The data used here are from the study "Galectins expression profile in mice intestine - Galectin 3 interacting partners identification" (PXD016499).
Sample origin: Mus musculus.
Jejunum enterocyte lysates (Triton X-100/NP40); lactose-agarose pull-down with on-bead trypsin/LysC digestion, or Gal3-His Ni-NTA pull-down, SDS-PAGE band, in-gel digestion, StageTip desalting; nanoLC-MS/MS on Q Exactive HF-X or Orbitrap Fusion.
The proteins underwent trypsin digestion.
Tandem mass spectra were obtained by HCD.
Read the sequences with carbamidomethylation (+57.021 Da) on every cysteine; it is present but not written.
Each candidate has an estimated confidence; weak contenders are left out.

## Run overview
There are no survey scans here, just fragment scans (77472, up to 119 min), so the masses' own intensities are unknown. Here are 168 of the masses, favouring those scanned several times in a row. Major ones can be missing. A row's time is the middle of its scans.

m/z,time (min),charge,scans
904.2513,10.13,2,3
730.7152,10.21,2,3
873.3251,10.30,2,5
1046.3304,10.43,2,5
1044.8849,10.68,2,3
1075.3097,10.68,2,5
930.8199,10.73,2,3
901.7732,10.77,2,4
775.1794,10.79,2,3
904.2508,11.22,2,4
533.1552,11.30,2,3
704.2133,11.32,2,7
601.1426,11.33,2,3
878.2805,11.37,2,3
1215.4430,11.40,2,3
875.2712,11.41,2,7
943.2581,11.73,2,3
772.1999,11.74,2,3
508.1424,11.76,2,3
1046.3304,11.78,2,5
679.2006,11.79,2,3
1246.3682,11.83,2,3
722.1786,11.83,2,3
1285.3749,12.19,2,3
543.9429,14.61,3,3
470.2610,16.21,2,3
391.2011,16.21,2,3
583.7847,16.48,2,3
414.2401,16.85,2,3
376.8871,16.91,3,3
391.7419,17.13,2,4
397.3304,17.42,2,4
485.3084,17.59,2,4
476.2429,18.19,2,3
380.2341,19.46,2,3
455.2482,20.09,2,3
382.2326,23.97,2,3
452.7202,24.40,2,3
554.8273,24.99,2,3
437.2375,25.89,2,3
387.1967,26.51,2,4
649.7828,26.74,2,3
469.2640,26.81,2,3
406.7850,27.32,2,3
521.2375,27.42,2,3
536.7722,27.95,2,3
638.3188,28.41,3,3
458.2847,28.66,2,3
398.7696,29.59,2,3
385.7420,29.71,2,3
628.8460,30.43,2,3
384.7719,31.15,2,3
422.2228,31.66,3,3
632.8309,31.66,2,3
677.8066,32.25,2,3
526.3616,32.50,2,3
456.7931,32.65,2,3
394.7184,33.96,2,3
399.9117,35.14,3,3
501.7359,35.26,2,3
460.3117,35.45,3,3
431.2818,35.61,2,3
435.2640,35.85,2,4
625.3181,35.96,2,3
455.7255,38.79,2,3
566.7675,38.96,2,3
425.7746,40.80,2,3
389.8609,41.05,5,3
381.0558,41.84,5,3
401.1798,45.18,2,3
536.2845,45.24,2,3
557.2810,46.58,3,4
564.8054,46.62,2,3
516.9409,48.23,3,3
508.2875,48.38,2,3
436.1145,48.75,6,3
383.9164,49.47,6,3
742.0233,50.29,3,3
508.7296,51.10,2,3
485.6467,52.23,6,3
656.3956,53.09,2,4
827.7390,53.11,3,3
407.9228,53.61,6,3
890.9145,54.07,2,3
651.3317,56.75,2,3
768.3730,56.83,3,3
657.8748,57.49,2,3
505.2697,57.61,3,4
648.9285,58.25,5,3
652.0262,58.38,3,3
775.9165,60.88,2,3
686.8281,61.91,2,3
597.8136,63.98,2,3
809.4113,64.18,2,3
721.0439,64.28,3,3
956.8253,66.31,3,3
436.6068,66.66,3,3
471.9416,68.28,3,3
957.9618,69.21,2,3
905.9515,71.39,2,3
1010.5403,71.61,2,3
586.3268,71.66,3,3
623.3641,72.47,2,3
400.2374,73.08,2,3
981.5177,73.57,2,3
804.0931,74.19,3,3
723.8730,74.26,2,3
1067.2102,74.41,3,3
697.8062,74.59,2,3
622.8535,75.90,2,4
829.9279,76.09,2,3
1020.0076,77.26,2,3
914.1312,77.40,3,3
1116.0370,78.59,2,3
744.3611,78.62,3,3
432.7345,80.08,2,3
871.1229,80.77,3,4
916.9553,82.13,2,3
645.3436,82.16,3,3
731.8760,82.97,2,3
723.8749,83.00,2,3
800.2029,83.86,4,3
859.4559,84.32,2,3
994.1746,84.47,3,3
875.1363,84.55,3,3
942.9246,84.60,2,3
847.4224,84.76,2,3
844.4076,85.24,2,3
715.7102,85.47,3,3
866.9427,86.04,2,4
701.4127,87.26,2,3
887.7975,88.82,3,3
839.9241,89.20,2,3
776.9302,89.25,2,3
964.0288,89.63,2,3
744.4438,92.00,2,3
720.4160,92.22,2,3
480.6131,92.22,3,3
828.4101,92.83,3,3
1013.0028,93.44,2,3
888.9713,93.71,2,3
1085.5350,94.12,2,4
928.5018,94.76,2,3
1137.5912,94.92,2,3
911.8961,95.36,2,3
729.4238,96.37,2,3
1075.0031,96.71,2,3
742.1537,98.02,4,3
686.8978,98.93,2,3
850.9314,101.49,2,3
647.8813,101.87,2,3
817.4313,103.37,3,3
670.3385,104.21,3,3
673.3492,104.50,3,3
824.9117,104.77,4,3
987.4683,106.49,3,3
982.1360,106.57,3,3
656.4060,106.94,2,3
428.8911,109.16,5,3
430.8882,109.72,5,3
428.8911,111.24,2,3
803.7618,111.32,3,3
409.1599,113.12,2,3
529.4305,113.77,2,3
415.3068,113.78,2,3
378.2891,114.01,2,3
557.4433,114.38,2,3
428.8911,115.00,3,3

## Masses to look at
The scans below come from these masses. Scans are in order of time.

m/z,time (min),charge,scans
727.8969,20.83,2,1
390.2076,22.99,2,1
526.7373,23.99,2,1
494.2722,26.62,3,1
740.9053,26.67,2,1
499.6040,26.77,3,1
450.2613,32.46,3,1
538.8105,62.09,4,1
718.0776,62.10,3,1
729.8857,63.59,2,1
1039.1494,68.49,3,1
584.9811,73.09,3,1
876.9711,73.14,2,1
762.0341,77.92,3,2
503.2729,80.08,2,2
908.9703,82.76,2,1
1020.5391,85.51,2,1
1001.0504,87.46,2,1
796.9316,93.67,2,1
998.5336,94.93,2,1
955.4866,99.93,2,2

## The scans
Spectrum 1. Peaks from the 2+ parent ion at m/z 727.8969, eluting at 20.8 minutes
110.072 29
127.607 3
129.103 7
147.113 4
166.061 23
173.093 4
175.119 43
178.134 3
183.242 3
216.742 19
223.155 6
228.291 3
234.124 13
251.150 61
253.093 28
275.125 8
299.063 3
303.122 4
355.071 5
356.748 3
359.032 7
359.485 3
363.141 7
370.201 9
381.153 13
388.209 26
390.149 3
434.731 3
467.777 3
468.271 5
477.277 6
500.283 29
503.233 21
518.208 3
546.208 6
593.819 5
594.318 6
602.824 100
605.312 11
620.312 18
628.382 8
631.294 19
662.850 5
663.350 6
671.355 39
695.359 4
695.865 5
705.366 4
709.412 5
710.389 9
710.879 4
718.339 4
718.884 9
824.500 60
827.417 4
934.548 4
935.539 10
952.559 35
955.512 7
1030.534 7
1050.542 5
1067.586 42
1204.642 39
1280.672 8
Assigned peaks: immonium H 110.072 | y1 175.119 | a2 223.155 | b2 251.150 | internal HD 253.093 | internal HH 275.125 | b3-H2O 370.201 | internal HDQ 381.153 | b3 388.209 | internal HHD 390.149 | y8-H2O++ 467.777 | y8-NH3++ 468.271 | y4 500.283 | b4 503.233 | internal HHDQ 518.208 | y10-H2O++ 593.819 | y10-NH3++ 594.318 | y10++ 602.824 | y5 628.382 | b5 631.294 | y11++ 671.355 | y7 824.500 | b7 827.417 | y8-H2O 934.548 | y8-NH3 935.539 | y8 952.559 | b8 955.512 | y9 1067.586 | y10 1204.642 | b11 1280.672
What it could be:
- IHHDQPVKPLDR (0.99)

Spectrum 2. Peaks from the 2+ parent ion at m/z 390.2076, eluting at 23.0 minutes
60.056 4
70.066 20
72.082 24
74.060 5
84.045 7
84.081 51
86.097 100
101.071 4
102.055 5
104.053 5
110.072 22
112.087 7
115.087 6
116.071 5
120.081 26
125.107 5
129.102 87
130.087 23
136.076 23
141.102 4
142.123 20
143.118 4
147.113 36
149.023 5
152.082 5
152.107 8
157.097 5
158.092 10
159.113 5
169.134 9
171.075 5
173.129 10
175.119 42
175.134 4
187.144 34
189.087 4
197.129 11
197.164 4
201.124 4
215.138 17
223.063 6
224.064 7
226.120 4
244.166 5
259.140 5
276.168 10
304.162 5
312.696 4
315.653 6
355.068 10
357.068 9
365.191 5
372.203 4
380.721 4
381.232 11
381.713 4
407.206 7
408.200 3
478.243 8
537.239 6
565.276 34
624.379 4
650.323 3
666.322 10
Assigned peaks: immonium T 74.060 | immonium L/I 86.097 | immonium M 104.053 | immonium R-NH3 112.087 | y1-NH3 158.092 | y1 175.119 | a2 187.144 | b2-H2O 197.129 | b2 215.138 | y2-NH3 259.140 | y2 276.168 | y3 407.206 | y4 478.243 | y5 565.276 | y6 666.322
What it could be:
- LTSAMTR (0.99)

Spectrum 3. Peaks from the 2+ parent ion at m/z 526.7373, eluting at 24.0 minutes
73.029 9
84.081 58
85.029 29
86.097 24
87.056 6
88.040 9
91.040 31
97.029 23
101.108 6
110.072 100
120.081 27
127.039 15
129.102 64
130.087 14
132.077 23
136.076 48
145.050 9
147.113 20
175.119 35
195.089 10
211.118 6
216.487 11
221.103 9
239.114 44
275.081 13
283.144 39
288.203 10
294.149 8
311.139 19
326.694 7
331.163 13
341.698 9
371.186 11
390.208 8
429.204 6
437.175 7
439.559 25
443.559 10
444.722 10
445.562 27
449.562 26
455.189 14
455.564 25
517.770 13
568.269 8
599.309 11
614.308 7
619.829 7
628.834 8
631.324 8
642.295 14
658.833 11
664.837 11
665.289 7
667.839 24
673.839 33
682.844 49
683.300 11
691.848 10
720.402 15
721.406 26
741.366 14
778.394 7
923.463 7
Assigned peaks: immonium K-NH3 84.081 | immonium L/I 86.097 | a1 87.056 | immonium K 101.108 | immonium H 110.072 | immonium F 120.081 | y1-H2O 129.102 | y1-NH3 130.087 | y1 147.113 | b2 275.081 | y2 294.149 | y3-NH3 390.208 | y5 631.324 | y6 778.394
What it could be:
- NCFSHLM[Oxidation]K (0.99)

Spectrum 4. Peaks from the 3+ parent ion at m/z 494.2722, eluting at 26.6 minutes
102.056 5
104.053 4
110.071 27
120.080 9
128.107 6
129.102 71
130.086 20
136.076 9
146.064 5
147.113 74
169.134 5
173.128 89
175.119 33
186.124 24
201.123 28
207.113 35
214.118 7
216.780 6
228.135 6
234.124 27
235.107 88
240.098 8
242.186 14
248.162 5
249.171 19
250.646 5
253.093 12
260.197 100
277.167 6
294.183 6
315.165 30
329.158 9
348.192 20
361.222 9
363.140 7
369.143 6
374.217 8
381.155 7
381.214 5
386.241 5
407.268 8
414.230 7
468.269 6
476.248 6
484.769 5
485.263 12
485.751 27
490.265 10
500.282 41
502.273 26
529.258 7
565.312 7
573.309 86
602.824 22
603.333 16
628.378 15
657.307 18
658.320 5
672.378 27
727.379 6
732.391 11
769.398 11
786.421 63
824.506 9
Against scan 1, this peptide measures about 26.02 Da heavier. The peaks in common include scan 1's y1, y4, y5, y7 and y10++. Moved by the same mass: that scan's b2 to 277.167, b3 to 414.230, b4 to 529.258, b5 to 657.307.
Assigned peaks: immonium H 110.071 | y1 175.119 | a2 249.171 | y4++ 250.646 | b2 277.167 | b5++ 329.158 | b3 414.230 | y8-NH3++ 468.269 | y4 500.282 | b4 529.258 | y10++ 602.824 | y5 628.378 | b5 657.307 | y7 824.506
What it could be:
- [Delta:H(2)C(2)]-IHHDQPVKPLDR (0.65)
- another sequence or form (0.35)

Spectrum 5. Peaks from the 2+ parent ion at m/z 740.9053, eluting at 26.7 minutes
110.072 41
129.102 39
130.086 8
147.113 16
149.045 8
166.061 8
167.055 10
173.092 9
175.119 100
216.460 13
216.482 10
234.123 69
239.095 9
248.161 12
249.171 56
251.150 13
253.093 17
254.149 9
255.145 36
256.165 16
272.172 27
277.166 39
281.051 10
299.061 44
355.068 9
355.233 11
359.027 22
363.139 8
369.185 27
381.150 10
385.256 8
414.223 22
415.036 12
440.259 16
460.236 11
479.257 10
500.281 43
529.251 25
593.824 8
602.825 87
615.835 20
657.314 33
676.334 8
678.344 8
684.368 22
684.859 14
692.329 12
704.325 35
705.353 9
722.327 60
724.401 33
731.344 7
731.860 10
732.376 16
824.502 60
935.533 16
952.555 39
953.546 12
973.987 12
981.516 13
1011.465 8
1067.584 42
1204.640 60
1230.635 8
Against scan 1, the neutral mass is about 26.02 Da heavier. Shared peaks include that scan's y1, y4, y7, y8, y9, y10 and y10++. Moved by the same mass: that scan's b2 to 277.166, b3 to 414.223, b4 to 529.251, b5 to 657.314, b8 to 981.516.
Assigned peaks: immonium H 110.072 | y1 175.119 | a2 249.171 | internal HD 253.093 | b2 277.166 | internal HDQ 381.150 | b3 414.223 | y4 500.281 | b4 529.251 | y10-H2O++ 593.824 | y10++ 602.825 | b5 657.314 | y7 824.502 | y8-NH3 935.533 | y8 952.555 | b8 981.516 | y9 1067.584 | y10 1204.640
What it could be:
- [Delta:H(2)C(2)]-IHHDQPVKPLDR (0.70)
- another sequence or form (0.30)

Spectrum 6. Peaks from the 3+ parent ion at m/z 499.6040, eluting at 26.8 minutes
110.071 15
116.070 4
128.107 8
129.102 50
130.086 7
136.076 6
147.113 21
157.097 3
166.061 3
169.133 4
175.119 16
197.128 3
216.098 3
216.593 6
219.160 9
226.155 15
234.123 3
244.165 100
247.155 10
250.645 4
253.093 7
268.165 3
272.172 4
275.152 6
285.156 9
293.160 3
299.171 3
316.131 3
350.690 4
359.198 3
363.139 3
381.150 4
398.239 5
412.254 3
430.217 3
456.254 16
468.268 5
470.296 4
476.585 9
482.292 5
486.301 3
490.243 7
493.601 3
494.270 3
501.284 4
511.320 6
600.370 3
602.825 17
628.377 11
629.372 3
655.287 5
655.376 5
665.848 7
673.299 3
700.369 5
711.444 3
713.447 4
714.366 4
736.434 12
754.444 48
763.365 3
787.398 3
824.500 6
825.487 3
Compared with scan 1, the neutral mass is about 42.01 Da heavier. Recurring here: that scan's y1, y5, y7 and y10++. Shifted by that mass: that scan's b2 to 293.160, b3 to 430.217, b5 to 673.299.
Assigned peaks: immonium H 110.071 | a1 128.107 | y1 175.119 | y4++ 250.645 | b2-H2O 275.152 | b2 293.160 | b3 430.217 | y8-NH3++ 468.268 | parent-H2O+++ 493.601 | y10++ 602.825 | y5 628.377 | b5 673.299 | y7 824.500
What it could be:
- [Acetyl]-IHHDQPVKPLDR (0.60)
- another sequence or form (0.40)

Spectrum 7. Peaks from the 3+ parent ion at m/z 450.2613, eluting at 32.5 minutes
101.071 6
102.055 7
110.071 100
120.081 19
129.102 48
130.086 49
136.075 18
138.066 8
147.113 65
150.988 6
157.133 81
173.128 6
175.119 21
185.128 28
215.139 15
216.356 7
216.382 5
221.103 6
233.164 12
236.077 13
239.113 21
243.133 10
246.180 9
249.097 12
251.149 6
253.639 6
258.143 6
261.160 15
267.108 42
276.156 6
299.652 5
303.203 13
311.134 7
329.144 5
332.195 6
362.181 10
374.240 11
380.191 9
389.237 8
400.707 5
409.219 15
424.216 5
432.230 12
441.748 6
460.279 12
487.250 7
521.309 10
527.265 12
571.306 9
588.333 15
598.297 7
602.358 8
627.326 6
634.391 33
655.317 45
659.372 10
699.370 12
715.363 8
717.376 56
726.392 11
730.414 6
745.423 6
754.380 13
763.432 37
Assigned peaks: immonium Q 101.071 | immonium H 110.071 | y1 175.119 | b2 251.149 | b5++ 253.639 | b4 409.219 | y5 602.358 | y6 730.414
What it could be:
- HISAPLQADLKR (0.90)

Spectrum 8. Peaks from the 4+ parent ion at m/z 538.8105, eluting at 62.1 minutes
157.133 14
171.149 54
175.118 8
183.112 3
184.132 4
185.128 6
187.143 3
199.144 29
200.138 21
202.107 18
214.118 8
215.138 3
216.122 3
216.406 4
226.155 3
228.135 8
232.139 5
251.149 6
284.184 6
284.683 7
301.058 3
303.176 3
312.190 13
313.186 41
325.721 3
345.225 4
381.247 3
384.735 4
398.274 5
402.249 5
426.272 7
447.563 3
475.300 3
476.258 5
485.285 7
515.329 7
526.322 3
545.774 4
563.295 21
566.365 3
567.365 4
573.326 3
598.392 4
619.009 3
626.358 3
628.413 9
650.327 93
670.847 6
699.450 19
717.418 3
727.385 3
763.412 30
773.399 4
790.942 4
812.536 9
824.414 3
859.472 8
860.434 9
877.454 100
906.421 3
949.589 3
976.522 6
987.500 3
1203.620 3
Assigned peaks: a2 157.133 | y1 175.118 | b2 185.128 | y2 303.176 | y3 402.249 | b12+++ 447.563 | y8++ 475.300 | y4 515.329 | b10++ 545.774 | y15+++ 573.326 | y16+++ 619.009 | y5 628.413 | b12++ 670.847 | y6 699.450 | y13++ 717.418 | b13++ 727.385 | y14++ 790.942 | y7 812.536 | y15++ 859.472 | y8 949.589 | b11 1203.620
What it could be:
- ALLHHFGQEGLHLALLVQR (0.99)
Further peaks fit a co-eluting peptide: VVNISSMLGR (2+, m/z 538.30): b2 199.144 | y2 232.139 | b3 313.186 | y3 345.225 | b4 426.272 | y5 563.295 | y6 650.327 | y7 763.412 | y8 877.454 | y9 976.522

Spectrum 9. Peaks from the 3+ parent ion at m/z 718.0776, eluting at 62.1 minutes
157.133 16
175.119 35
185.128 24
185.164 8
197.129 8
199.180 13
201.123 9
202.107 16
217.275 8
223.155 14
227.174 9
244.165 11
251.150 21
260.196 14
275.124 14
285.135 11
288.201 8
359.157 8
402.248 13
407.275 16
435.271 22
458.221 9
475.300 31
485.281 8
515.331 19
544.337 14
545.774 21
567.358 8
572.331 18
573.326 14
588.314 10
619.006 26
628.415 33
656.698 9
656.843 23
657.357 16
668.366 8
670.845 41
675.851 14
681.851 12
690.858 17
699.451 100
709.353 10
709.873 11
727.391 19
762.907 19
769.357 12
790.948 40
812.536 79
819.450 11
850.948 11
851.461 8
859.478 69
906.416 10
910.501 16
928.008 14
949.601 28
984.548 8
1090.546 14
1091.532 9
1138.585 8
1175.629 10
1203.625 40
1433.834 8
The same neutral mass as scan 8, in a different charge state and at about the same time. Recurring here: that scan's y5, y6, y7, y8, y8++, y14++, y15++ and y16+++.
Assigned peaks: a2 157.133 | y1 175.119 | b2 185.128 | internal LL-CO 199.180 | internal LH-CO 223.155 | internal LL 227.174 | internal LH 251.150 | internal HH 275.124 | internal HF 285.135 | y3 402.248 | a4 407.275 | b4 435.271 | y8++ 475.300 | y4 515.331 | a5 544.337 | b10++ 545.774 | b5 572.331 | y16+++ 619.006 | y5 628.415 | y17+++ 656.698 | b12++ 670.845 | y6 699.451 | b13++ 727.391 | b14++ 762.907 | y14++ 790.948 | y7 812.536 | b15++ 819.450 | y15++ 859.478 | y16++ 928.008 | y8 949.601 | y17++ 984.548 | b10 1090.546 | a11 1175.629 | b11 1203.625 | y13 1433.834
What it could be:
- ALLHHFGQEGLHLALLVQR (0.99)

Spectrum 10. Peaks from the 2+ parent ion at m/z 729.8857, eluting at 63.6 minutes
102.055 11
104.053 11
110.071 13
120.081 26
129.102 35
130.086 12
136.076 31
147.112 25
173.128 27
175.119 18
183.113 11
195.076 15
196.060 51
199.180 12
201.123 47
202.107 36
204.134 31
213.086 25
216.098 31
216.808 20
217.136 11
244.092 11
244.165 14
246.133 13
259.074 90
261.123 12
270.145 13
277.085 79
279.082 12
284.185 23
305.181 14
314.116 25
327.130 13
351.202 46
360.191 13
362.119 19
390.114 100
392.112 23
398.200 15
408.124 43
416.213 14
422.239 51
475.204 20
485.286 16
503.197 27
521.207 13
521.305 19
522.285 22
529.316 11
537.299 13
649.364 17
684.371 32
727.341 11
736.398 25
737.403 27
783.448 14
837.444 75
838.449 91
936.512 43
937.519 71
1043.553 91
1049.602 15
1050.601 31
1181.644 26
Assigned peaks: immonium F 120.081 | y1-H2O 129.102 | y1-NH3 130.086 | immonium Y 136.076 | y1 147.112 | a2 173.128 | b2-H2O 183.113 | b2 201.123 | b3-H2O 270.145 | internal PYV 360.191 | b4-H2O 398.200 | b4 416.213 | y9++ 522.285 | y5 537.299 | y6 684.371 | internal PYVFGY 727.341 | y9 1043.553
What it could be:
- ISSQPYVFGYVAK (0.99)
Further peaks fit a co-eluting peptide: EM[Oxidation]MLVTSGAVAFGK (2+, m/z 728.86): y2 204.134 | b2 277.085 | y3 351.202 | b3 408.124 | y4 422.239 | b4 521.207 | y5 521.305 | y7 649.364 | y8 736.398 | y9 837.444 | y10 936.512 | y11 1049.602

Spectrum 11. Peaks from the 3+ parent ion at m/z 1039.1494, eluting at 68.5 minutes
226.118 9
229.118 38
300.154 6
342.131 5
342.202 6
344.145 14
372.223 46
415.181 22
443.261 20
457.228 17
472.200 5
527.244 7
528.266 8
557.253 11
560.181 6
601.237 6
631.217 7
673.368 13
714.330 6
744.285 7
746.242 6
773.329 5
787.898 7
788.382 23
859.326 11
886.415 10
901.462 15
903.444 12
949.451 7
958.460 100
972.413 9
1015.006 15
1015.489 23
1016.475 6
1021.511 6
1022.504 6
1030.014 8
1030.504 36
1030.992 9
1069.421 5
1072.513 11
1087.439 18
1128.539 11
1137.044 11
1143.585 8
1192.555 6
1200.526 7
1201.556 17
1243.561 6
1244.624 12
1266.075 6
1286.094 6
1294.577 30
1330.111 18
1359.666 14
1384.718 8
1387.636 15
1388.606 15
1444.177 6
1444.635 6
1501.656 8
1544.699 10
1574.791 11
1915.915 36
Assigned peaks: internal PQ 226.118 | b2 229.118 | internal LDA 300.154 | internal PED 342.131 | b3 342.202 | internal DLD 344.145 | y3 372.223 | internal DLDA 415.181 | y4 443.261 | b4 457.228 | b5 528.266 | internal PEDSK 557.253 | b7 714.330 | y14++ 787.898 | y7 788.382 | y8 901.462 | y17-H2O++ 949.451 | y17++ 958.460 | b9 972.413 | y18++ 1015.006 | y9 1030.504 | b10-H2O 1069.421 | y19++ 1072.513 | b10 1087.439 | y20++ 1137.044 | y10 1143.585 | y21-H2O++ 1192.555 | b11 1200.526 | y21++ 1201.556 | y11 1244.624 | y22++ 1266.075 | y23++ 1294.577 | y24++ 1330.111 | y12 1359.666 | y25++ 1387.636 | y26++ 1444.177 | y14 1574.791 | y17 1915.915
What it could be:
- IDLDAGEEEDIPEDSKDTIEIDTEAPQK (0.99)

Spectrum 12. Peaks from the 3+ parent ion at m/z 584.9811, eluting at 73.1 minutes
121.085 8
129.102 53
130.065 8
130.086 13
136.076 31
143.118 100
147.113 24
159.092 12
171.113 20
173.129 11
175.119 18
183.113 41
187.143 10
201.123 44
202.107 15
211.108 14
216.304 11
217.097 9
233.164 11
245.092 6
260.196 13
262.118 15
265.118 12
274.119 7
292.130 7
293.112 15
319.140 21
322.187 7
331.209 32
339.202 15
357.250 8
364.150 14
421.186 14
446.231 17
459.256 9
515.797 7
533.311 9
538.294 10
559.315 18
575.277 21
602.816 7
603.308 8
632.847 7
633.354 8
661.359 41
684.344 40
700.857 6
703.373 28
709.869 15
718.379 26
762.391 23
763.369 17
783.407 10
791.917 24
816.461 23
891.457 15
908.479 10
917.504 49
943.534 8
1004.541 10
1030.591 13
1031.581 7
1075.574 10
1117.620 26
Assigned peaks: a2 143.118 | b2 171.113 | internal SI-CO 173.129 | y1 175.119 | internal SI-H2O 183.113 | internal SI 201.123 | internal FN 262.118 | internal GFS-H2O 274.119 | internal GFS 292.130 | internal FNG 319.140 | y3 331.209 | y4 446.231 | y8++ 459.256 | y9++ 515.797 | y10++ 559.315 | y5 575.277 | y11++ 632.847 | y11++ iso1 633.354 | y12++ 661.359 | y6 703.373 | y13-NH3++ 709.869 | y13++ 718.379 | y14-NH3++ 783.407 | y14++ 791.917 | y7 816.461 | y8 917.504 | y9 1030.591 | y10 1117.620
What it could be:
- GIFNGFSITLKEDGVR (0.99)
Further peaks fit a co-eluting peptide: EVGVYEALKDDSWLK (3+, m/z 584.63): y1 147.113 | y2 260.196 | y4 533.311 | y7 891.457 | y8 1004.541 | y9 1075.574

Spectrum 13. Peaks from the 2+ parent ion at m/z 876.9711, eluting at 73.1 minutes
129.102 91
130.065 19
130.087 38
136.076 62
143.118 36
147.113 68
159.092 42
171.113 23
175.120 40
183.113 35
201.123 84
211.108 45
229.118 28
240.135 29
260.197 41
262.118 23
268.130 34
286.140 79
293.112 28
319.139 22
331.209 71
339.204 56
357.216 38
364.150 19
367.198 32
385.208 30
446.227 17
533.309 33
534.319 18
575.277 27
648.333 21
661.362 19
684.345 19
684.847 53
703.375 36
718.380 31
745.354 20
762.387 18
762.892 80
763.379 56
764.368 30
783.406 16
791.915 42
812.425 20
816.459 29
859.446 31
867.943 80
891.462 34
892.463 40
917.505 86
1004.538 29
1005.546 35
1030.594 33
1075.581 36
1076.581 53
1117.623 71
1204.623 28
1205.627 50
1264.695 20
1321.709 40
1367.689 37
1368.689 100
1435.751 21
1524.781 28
The same neutral mass as scan 12, at another charge and at about the same time. Shared peaks include scan 12's y6, y7, y8, y9, y10, y12++, y13++ and y14++.
Assigned peaks: a2 143.118 | b2 171.113 | y1 175.120 | internal FNG 319.139 | y3 331.209 | y5 575.277 | y12++ 661.362 | y6 703.375 | y13++ 718.380 | y14-NH3++ 783.406 | y14++ 791.915 | y7 816.459 | y8 917.505 | y9 1030.594 | y10 1117.623 | y11 1264.695 | y12 1321.709 | y13 1435.751
What it could be:
- GIFNGFSITLKEDGVR (0.99)

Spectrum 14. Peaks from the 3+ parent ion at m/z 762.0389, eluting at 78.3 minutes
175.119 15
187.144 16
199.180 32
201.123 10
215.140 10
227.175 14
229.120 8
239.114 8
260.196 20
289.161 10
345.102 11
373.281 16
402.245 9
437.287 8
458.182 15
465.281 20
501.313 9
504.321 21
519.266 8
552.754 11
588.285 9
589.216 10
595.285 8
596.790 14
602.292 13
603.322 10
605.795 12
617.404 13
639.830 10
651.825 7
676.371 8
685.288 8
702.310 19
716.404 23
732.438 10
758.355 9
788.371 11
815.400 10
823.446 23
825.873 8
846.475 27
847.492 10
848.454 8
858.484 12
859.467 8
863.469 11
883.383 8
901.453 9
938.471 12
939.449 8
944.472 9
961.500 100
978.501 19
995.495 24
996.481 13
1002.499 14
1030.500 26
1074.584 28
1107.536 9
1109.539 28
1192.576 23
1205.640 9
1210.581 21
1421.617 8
Assigned peaks: y1 175.119 | y2 289.161 | y3 402.245 | y4 501.313 | b5 519.266 | b13-H2O++ 702.310 | y6 716.404 | b8 788.371 | y7 863.469 | b16-H2O++ 883.383 | b9 901.453 | y8 978.501 | a10 1002.499 | b10 1030.500 | y9 1107.536 | b13 1421.617
What it could be:
- SGFARPGDLEFEDFSQVINR (0.99)

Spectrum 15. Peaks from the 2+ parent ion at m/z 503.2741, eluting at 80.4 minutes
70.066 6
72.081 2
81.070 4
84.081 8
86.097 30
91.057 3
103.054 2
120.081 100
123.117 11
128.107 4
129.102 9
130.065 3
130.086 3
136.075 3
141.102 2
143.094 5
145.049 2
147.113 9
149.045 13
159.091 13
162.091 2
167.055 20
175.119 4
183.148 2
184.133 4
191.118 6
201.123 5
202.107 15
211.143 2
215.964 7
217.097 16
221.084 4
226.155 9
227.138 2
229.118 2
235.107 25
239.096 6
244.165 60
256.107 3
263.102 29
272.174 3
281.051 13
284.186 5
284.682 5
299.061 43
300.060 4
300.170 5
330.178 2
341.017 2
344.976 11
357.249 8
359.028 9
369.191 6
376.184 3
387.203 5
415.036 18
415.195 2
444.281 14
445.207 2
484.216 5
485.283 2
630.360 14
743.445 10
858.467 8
Assigned peaks: immonium P 70.066 | immonium K-NH3 84.081 | immonium L/I 86.097 | immonium F 120.081 | y1-H2O 129.102 | y1-NH3 130.086 | y1 147.113 | immonium W 159.091 | internal LP-CO 183.148 | internal SL 201.123 | internal LP 211.143 | y2-H2O 226.155 | y2-NH3 227.138 | internal DL 229.118 | a2 235.107 | y2 244.165 | b2 263.102 | internal LW-CO 272.174 | internal LW 300.170 | y3 357.249 | internal LWS-H2O 369.191 | b3 376.184 | internal LWS 387.203 | internal DLW 415.195 | y4 444.281 | y5 630.360 | y6 743.445 | y7 858.467
What it could be:
- FDLWSLPK (0.99)

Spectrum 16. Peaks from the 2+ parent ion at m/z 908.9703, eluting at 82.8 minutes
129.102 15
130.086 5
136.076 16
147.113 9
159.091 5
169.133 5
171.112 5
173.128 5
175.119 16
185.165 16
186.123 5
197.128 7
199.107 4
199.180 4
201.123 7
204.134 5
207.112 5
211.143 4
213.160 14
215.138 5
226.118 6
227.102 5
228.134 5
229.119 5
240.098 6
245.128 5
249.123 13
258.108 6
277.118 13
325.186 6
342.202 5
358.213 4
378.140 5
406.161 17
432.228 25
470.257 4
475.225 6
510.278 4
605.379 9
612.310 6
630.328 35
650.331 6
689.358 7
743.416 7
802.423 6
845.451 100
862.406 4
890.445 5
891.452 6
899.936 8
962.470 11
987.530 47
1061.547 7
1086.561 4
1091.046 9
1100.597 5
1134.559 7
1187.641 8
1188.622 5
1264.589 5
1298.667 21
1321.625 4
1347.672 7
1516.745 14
Assigned peaks: y1-H2O 129.102 | y1-NH3 130.086 | y1 147.113 | a2 185.165 | y2-H2O 186.123 | y2 204.134 | b2 213.160 | b3 342.202 | internal LPF 358.213 | y4 432.228 | b4 470.257 | y6-H2O 612.310 | y6 630.328 | y7 743.416 | y9 987.530 | y10 1100.597 | y11 1187.641 | y12 1347.672
What it could be:
- LVEQCSLPFLPTPMGK (0.99)

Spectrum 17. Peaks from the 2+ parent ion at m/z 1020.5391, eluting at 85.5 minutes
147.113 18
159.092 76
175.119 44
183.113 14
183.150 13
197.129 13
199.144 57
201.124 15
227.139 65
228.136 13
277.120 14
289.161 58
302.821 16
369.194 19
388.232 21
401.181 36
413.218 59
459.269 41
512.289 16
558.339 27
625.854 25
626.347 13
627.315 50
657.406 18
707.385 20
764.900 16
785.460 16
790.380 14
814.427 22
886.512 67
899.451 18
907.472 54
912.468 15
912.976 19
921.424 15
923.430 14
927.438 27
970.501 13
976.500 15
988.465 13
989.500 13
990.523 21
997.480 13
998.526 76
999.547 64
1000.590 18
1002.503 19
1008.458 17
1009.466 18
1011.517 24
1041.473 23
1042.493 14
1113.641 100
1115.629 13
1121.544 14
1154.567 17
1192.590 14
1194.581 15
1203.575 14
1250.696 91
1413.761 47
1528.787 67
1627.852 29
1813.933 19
Assigned peaks: immonium W 159.092 | y1 175.119 | a2 199.144 | b2 227.139 | internal NI 228.136 | y3 289.161 | y4 388.232 | internal WVD 401.181 | b3 413.218 | y5 459.269 | b4 512.289 | y6 558.339 | y12++ 625.854 | b5 627.315 | y7 657.406 | y13++ 707.385 | y14++ 764.900 | y8 785.460 | b6 790.380 | y15++ 814.427 | y9 886.512 | y16++ 907.472 | b7 927.438 | b8 1041.473 | y11 1113.641 | b9 1154.567 | y12 1250.696 | y13 1413.761 | y14 1528.787 | y15 1627.852 | y16 1813.933
What it could be:
- [Delta:H(2)C(2)]-TVWVDYHNITQVVAVGGR (0.85)
- another sequence or form (0.15)

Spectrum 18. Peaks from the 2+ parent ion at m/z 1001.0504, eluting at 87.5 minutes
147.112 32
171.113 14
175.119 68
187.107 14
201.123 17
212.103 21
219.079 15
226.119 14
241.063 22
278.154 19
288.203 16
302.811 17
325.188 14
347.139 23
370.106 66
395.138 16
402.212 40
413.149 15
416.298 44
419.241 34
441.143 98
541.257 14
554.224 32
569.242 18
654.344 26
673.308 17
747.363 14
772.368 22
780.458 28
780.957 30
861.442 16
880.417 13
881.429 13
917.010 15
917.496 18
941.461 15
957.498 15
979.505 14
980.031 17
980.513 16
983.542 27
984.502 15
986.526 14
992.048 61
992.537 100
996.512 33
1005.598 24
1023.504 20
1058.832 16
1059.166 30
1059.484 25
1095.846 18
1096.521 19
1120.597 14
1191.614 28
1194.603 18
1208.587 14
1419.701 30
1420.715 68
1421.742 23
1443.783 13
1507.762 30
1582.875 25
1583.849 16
Assigned peaks: y1 175.119 | y3-NH3 402.212 | y3 419.241 | b6 541.257 | y13++ 780.458 | y13++ iso1 780.957 | y16++ 917.010 | parent-H2O++ 992.048 | parent-NH3++ 992.537 | b10 996.512 | y8 1005.598 | y9 1120.597 | b12-NH3 1191.614 | y12-NH3 1443.783 | b15 1582.875
What it could be:
- APSGEVAIRDIVQFVPFR (0.90)

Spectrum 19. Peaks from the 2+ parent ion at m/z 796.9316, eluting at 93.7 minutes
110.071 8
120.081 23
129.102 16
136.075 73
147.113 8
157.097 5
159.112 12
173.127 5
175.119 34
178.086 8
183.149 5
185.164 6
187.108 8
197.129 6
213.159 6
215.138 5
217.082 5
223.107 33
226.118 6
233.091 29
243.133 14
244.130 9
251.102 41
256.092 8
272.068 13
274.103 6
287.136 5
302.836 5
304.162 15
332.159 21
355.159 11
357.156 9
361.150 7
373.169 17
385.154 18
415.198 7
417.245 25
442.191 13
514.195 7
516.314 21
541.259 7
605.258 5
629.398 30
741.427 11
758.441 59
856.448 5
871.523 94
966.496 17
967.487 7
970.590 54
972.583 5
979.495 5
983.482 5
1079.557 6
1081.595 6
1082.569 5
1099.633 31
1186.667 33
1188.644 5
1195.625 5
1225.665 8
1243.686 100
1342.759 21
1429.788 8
Assigned peaks: internal VG-CO 129.102 | immonium Y 136.075 | internal VG 157.097 | internal SV-CO 159.112 | y1 175.119 | internal VI-CO 185.164 | internal SV 187.108 | internal VI 213.159 | internal IE-CO 215.138 | internal SE 217.082 | a2 223.107 | internal SVG-H2O 226.118 | b2-H2O 233.091 | internal IE 243.133 | internal SVG 244.130 | b2 251.102 | internal GSE-H2O 256.092 | internal GSE 274.103 | y2-NH3 287.136 | y2 304.162 | b3-H2O 332.159 | internal VGSE 373.169 | y3 417.245 | y4 516.314 | b6-H2O 605.258 | y5 629.398 | y6 758.441 | y7 871.523 | y8 970.590 | y9 1099.633 | y10 1186.667 | y11 1243.686 | y12 1342.759 | y13 1429.788
What it could be:
- YSVGSEVIELVLER (0.99)

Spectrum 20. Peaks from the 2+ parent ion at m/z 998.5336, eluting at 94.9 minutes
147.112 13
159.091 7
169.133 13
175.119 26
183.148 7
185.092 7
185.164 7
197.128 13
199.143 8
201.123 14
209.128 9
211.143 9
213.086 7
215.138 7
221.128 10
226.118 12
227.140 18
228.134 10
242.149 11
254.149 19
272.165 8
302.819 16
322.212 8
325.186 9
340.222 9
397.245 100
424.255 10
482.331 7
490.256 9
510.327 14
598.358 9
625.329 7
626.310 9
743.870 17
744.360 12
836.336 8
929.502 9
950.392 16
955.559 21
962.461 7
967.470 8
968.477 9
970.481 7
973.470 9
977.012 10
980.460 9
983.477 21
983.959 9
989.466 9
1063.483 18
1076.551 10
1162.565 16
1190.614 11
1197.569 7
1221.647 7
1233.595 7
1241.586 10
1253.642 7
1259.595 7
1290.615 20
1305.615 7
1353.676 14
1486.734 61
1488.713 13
Assigned peaks: y1 147.112 | internal PV-CO 169.133 | internal LP-CO 183.148 | internal PV 197.128 | a2 199.143 | y2-NH3 201.123 | b2-H2O 209.128 | internal LP 211.143 | b2 227.140 | internal IN 228.134 | internal PVG 254.149 | b3-H2O 322.212 | internal PVGA 325.186 | b3 340.222 | b4 397.245 | internal PVGAV 424.255 | a5 482.331 | y5 490.256 | b5 510.327 | y15++ 743.870 | y9 950.392 | y10 1063.483 | y11 1162.565 | y12 1233.595 | y13 1290.615 | y15 1486.734
What it could be:
- [Delta:H(2)C(2)]-ISLGLPVGAVINCADNTGAK (0.85)
- another sequence or form (0.15)

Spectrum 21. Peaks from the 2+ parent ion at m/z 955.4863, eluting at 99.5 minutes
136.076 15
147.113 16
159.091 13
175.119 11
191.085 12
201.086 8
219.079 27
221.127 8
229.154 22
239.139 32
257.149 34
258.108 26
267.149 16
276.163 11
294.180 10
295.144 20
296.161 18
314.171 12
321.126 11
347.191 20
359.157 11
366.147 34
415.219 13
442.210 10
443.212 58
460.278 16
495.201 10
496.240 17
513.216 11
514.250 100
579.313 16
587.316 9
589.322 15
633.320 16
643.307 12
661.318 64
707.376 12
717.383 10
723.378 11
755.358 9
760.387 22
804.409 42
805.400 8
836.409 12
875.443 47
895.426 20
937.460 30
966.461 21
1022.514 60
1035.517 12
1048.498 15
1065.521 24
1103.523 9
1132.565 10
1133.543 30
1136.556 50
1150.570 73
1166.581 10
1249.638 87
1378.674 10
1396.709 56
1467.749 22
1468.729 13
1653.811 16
Assigned peaks: immonium Y 136.076 | y1 175.119 | y2 276.163 | internal VEVD 443.212 | y5 587.316 | b8 875.443 | y9 1035.517 | y10-H2O 1132.565 | y10-NH3 1133.543 | y10 1150.570 | y11 1249.638 | y12 1378.674
What it could be:
- VGIYVEVDMFGLPVDTR (0.90)

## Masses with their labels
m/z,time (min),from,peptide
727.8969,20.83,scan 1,IHHDQPVKPLDR
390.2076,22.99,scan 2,LTSAMTR
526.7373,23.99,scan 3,NCFSHLM[Oxidation]K
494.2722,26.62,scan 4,[Delta:H(2)C(2)]-IHHDQPVKPLDR (uncertain)
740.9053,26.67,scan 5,[Delta:H(2)C(2)]-IHHDQPVKPLDR (uncertain)
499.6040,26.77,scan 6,[Acetyl]-IHHDQPVKPLDR (uncertain)
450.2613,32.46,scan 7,HISAPLQADLKR
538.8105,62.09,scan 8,ALLHHFGQEGLHLALLVQR
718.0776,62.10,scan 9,ALLHHFGQEGLHLALLVQR
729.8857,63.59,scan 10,ISSQPYVFGYVAK
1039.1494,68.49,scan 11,IDLDAGEEEDIPEDSKDTIEIDTEAPQK
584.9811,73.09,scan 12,GIFNGFSITLKEDGVR
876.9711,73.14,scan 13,GIFNGFSITLKEDGVR
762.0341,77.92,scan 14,SGFARPGDLEFEDFSQVINR
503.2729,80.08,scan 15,FDLWSLPK
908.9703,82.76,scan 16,LVEQCSLPFLPTPMGK
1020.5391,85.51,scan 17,[Delta:H(2)C(2)]-TVWVDYHNITQVVAVGGR
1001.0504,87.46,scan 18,APSGEVAIRDIVQFVPFR
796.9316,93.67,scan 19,YSVGSEVIELVLER
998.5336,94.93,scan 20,[Delta:H(2)C(2)]-ISLGLPVGAVINCADNTGAK
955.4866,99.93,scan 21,VGIYVEVDMFGLPVDTR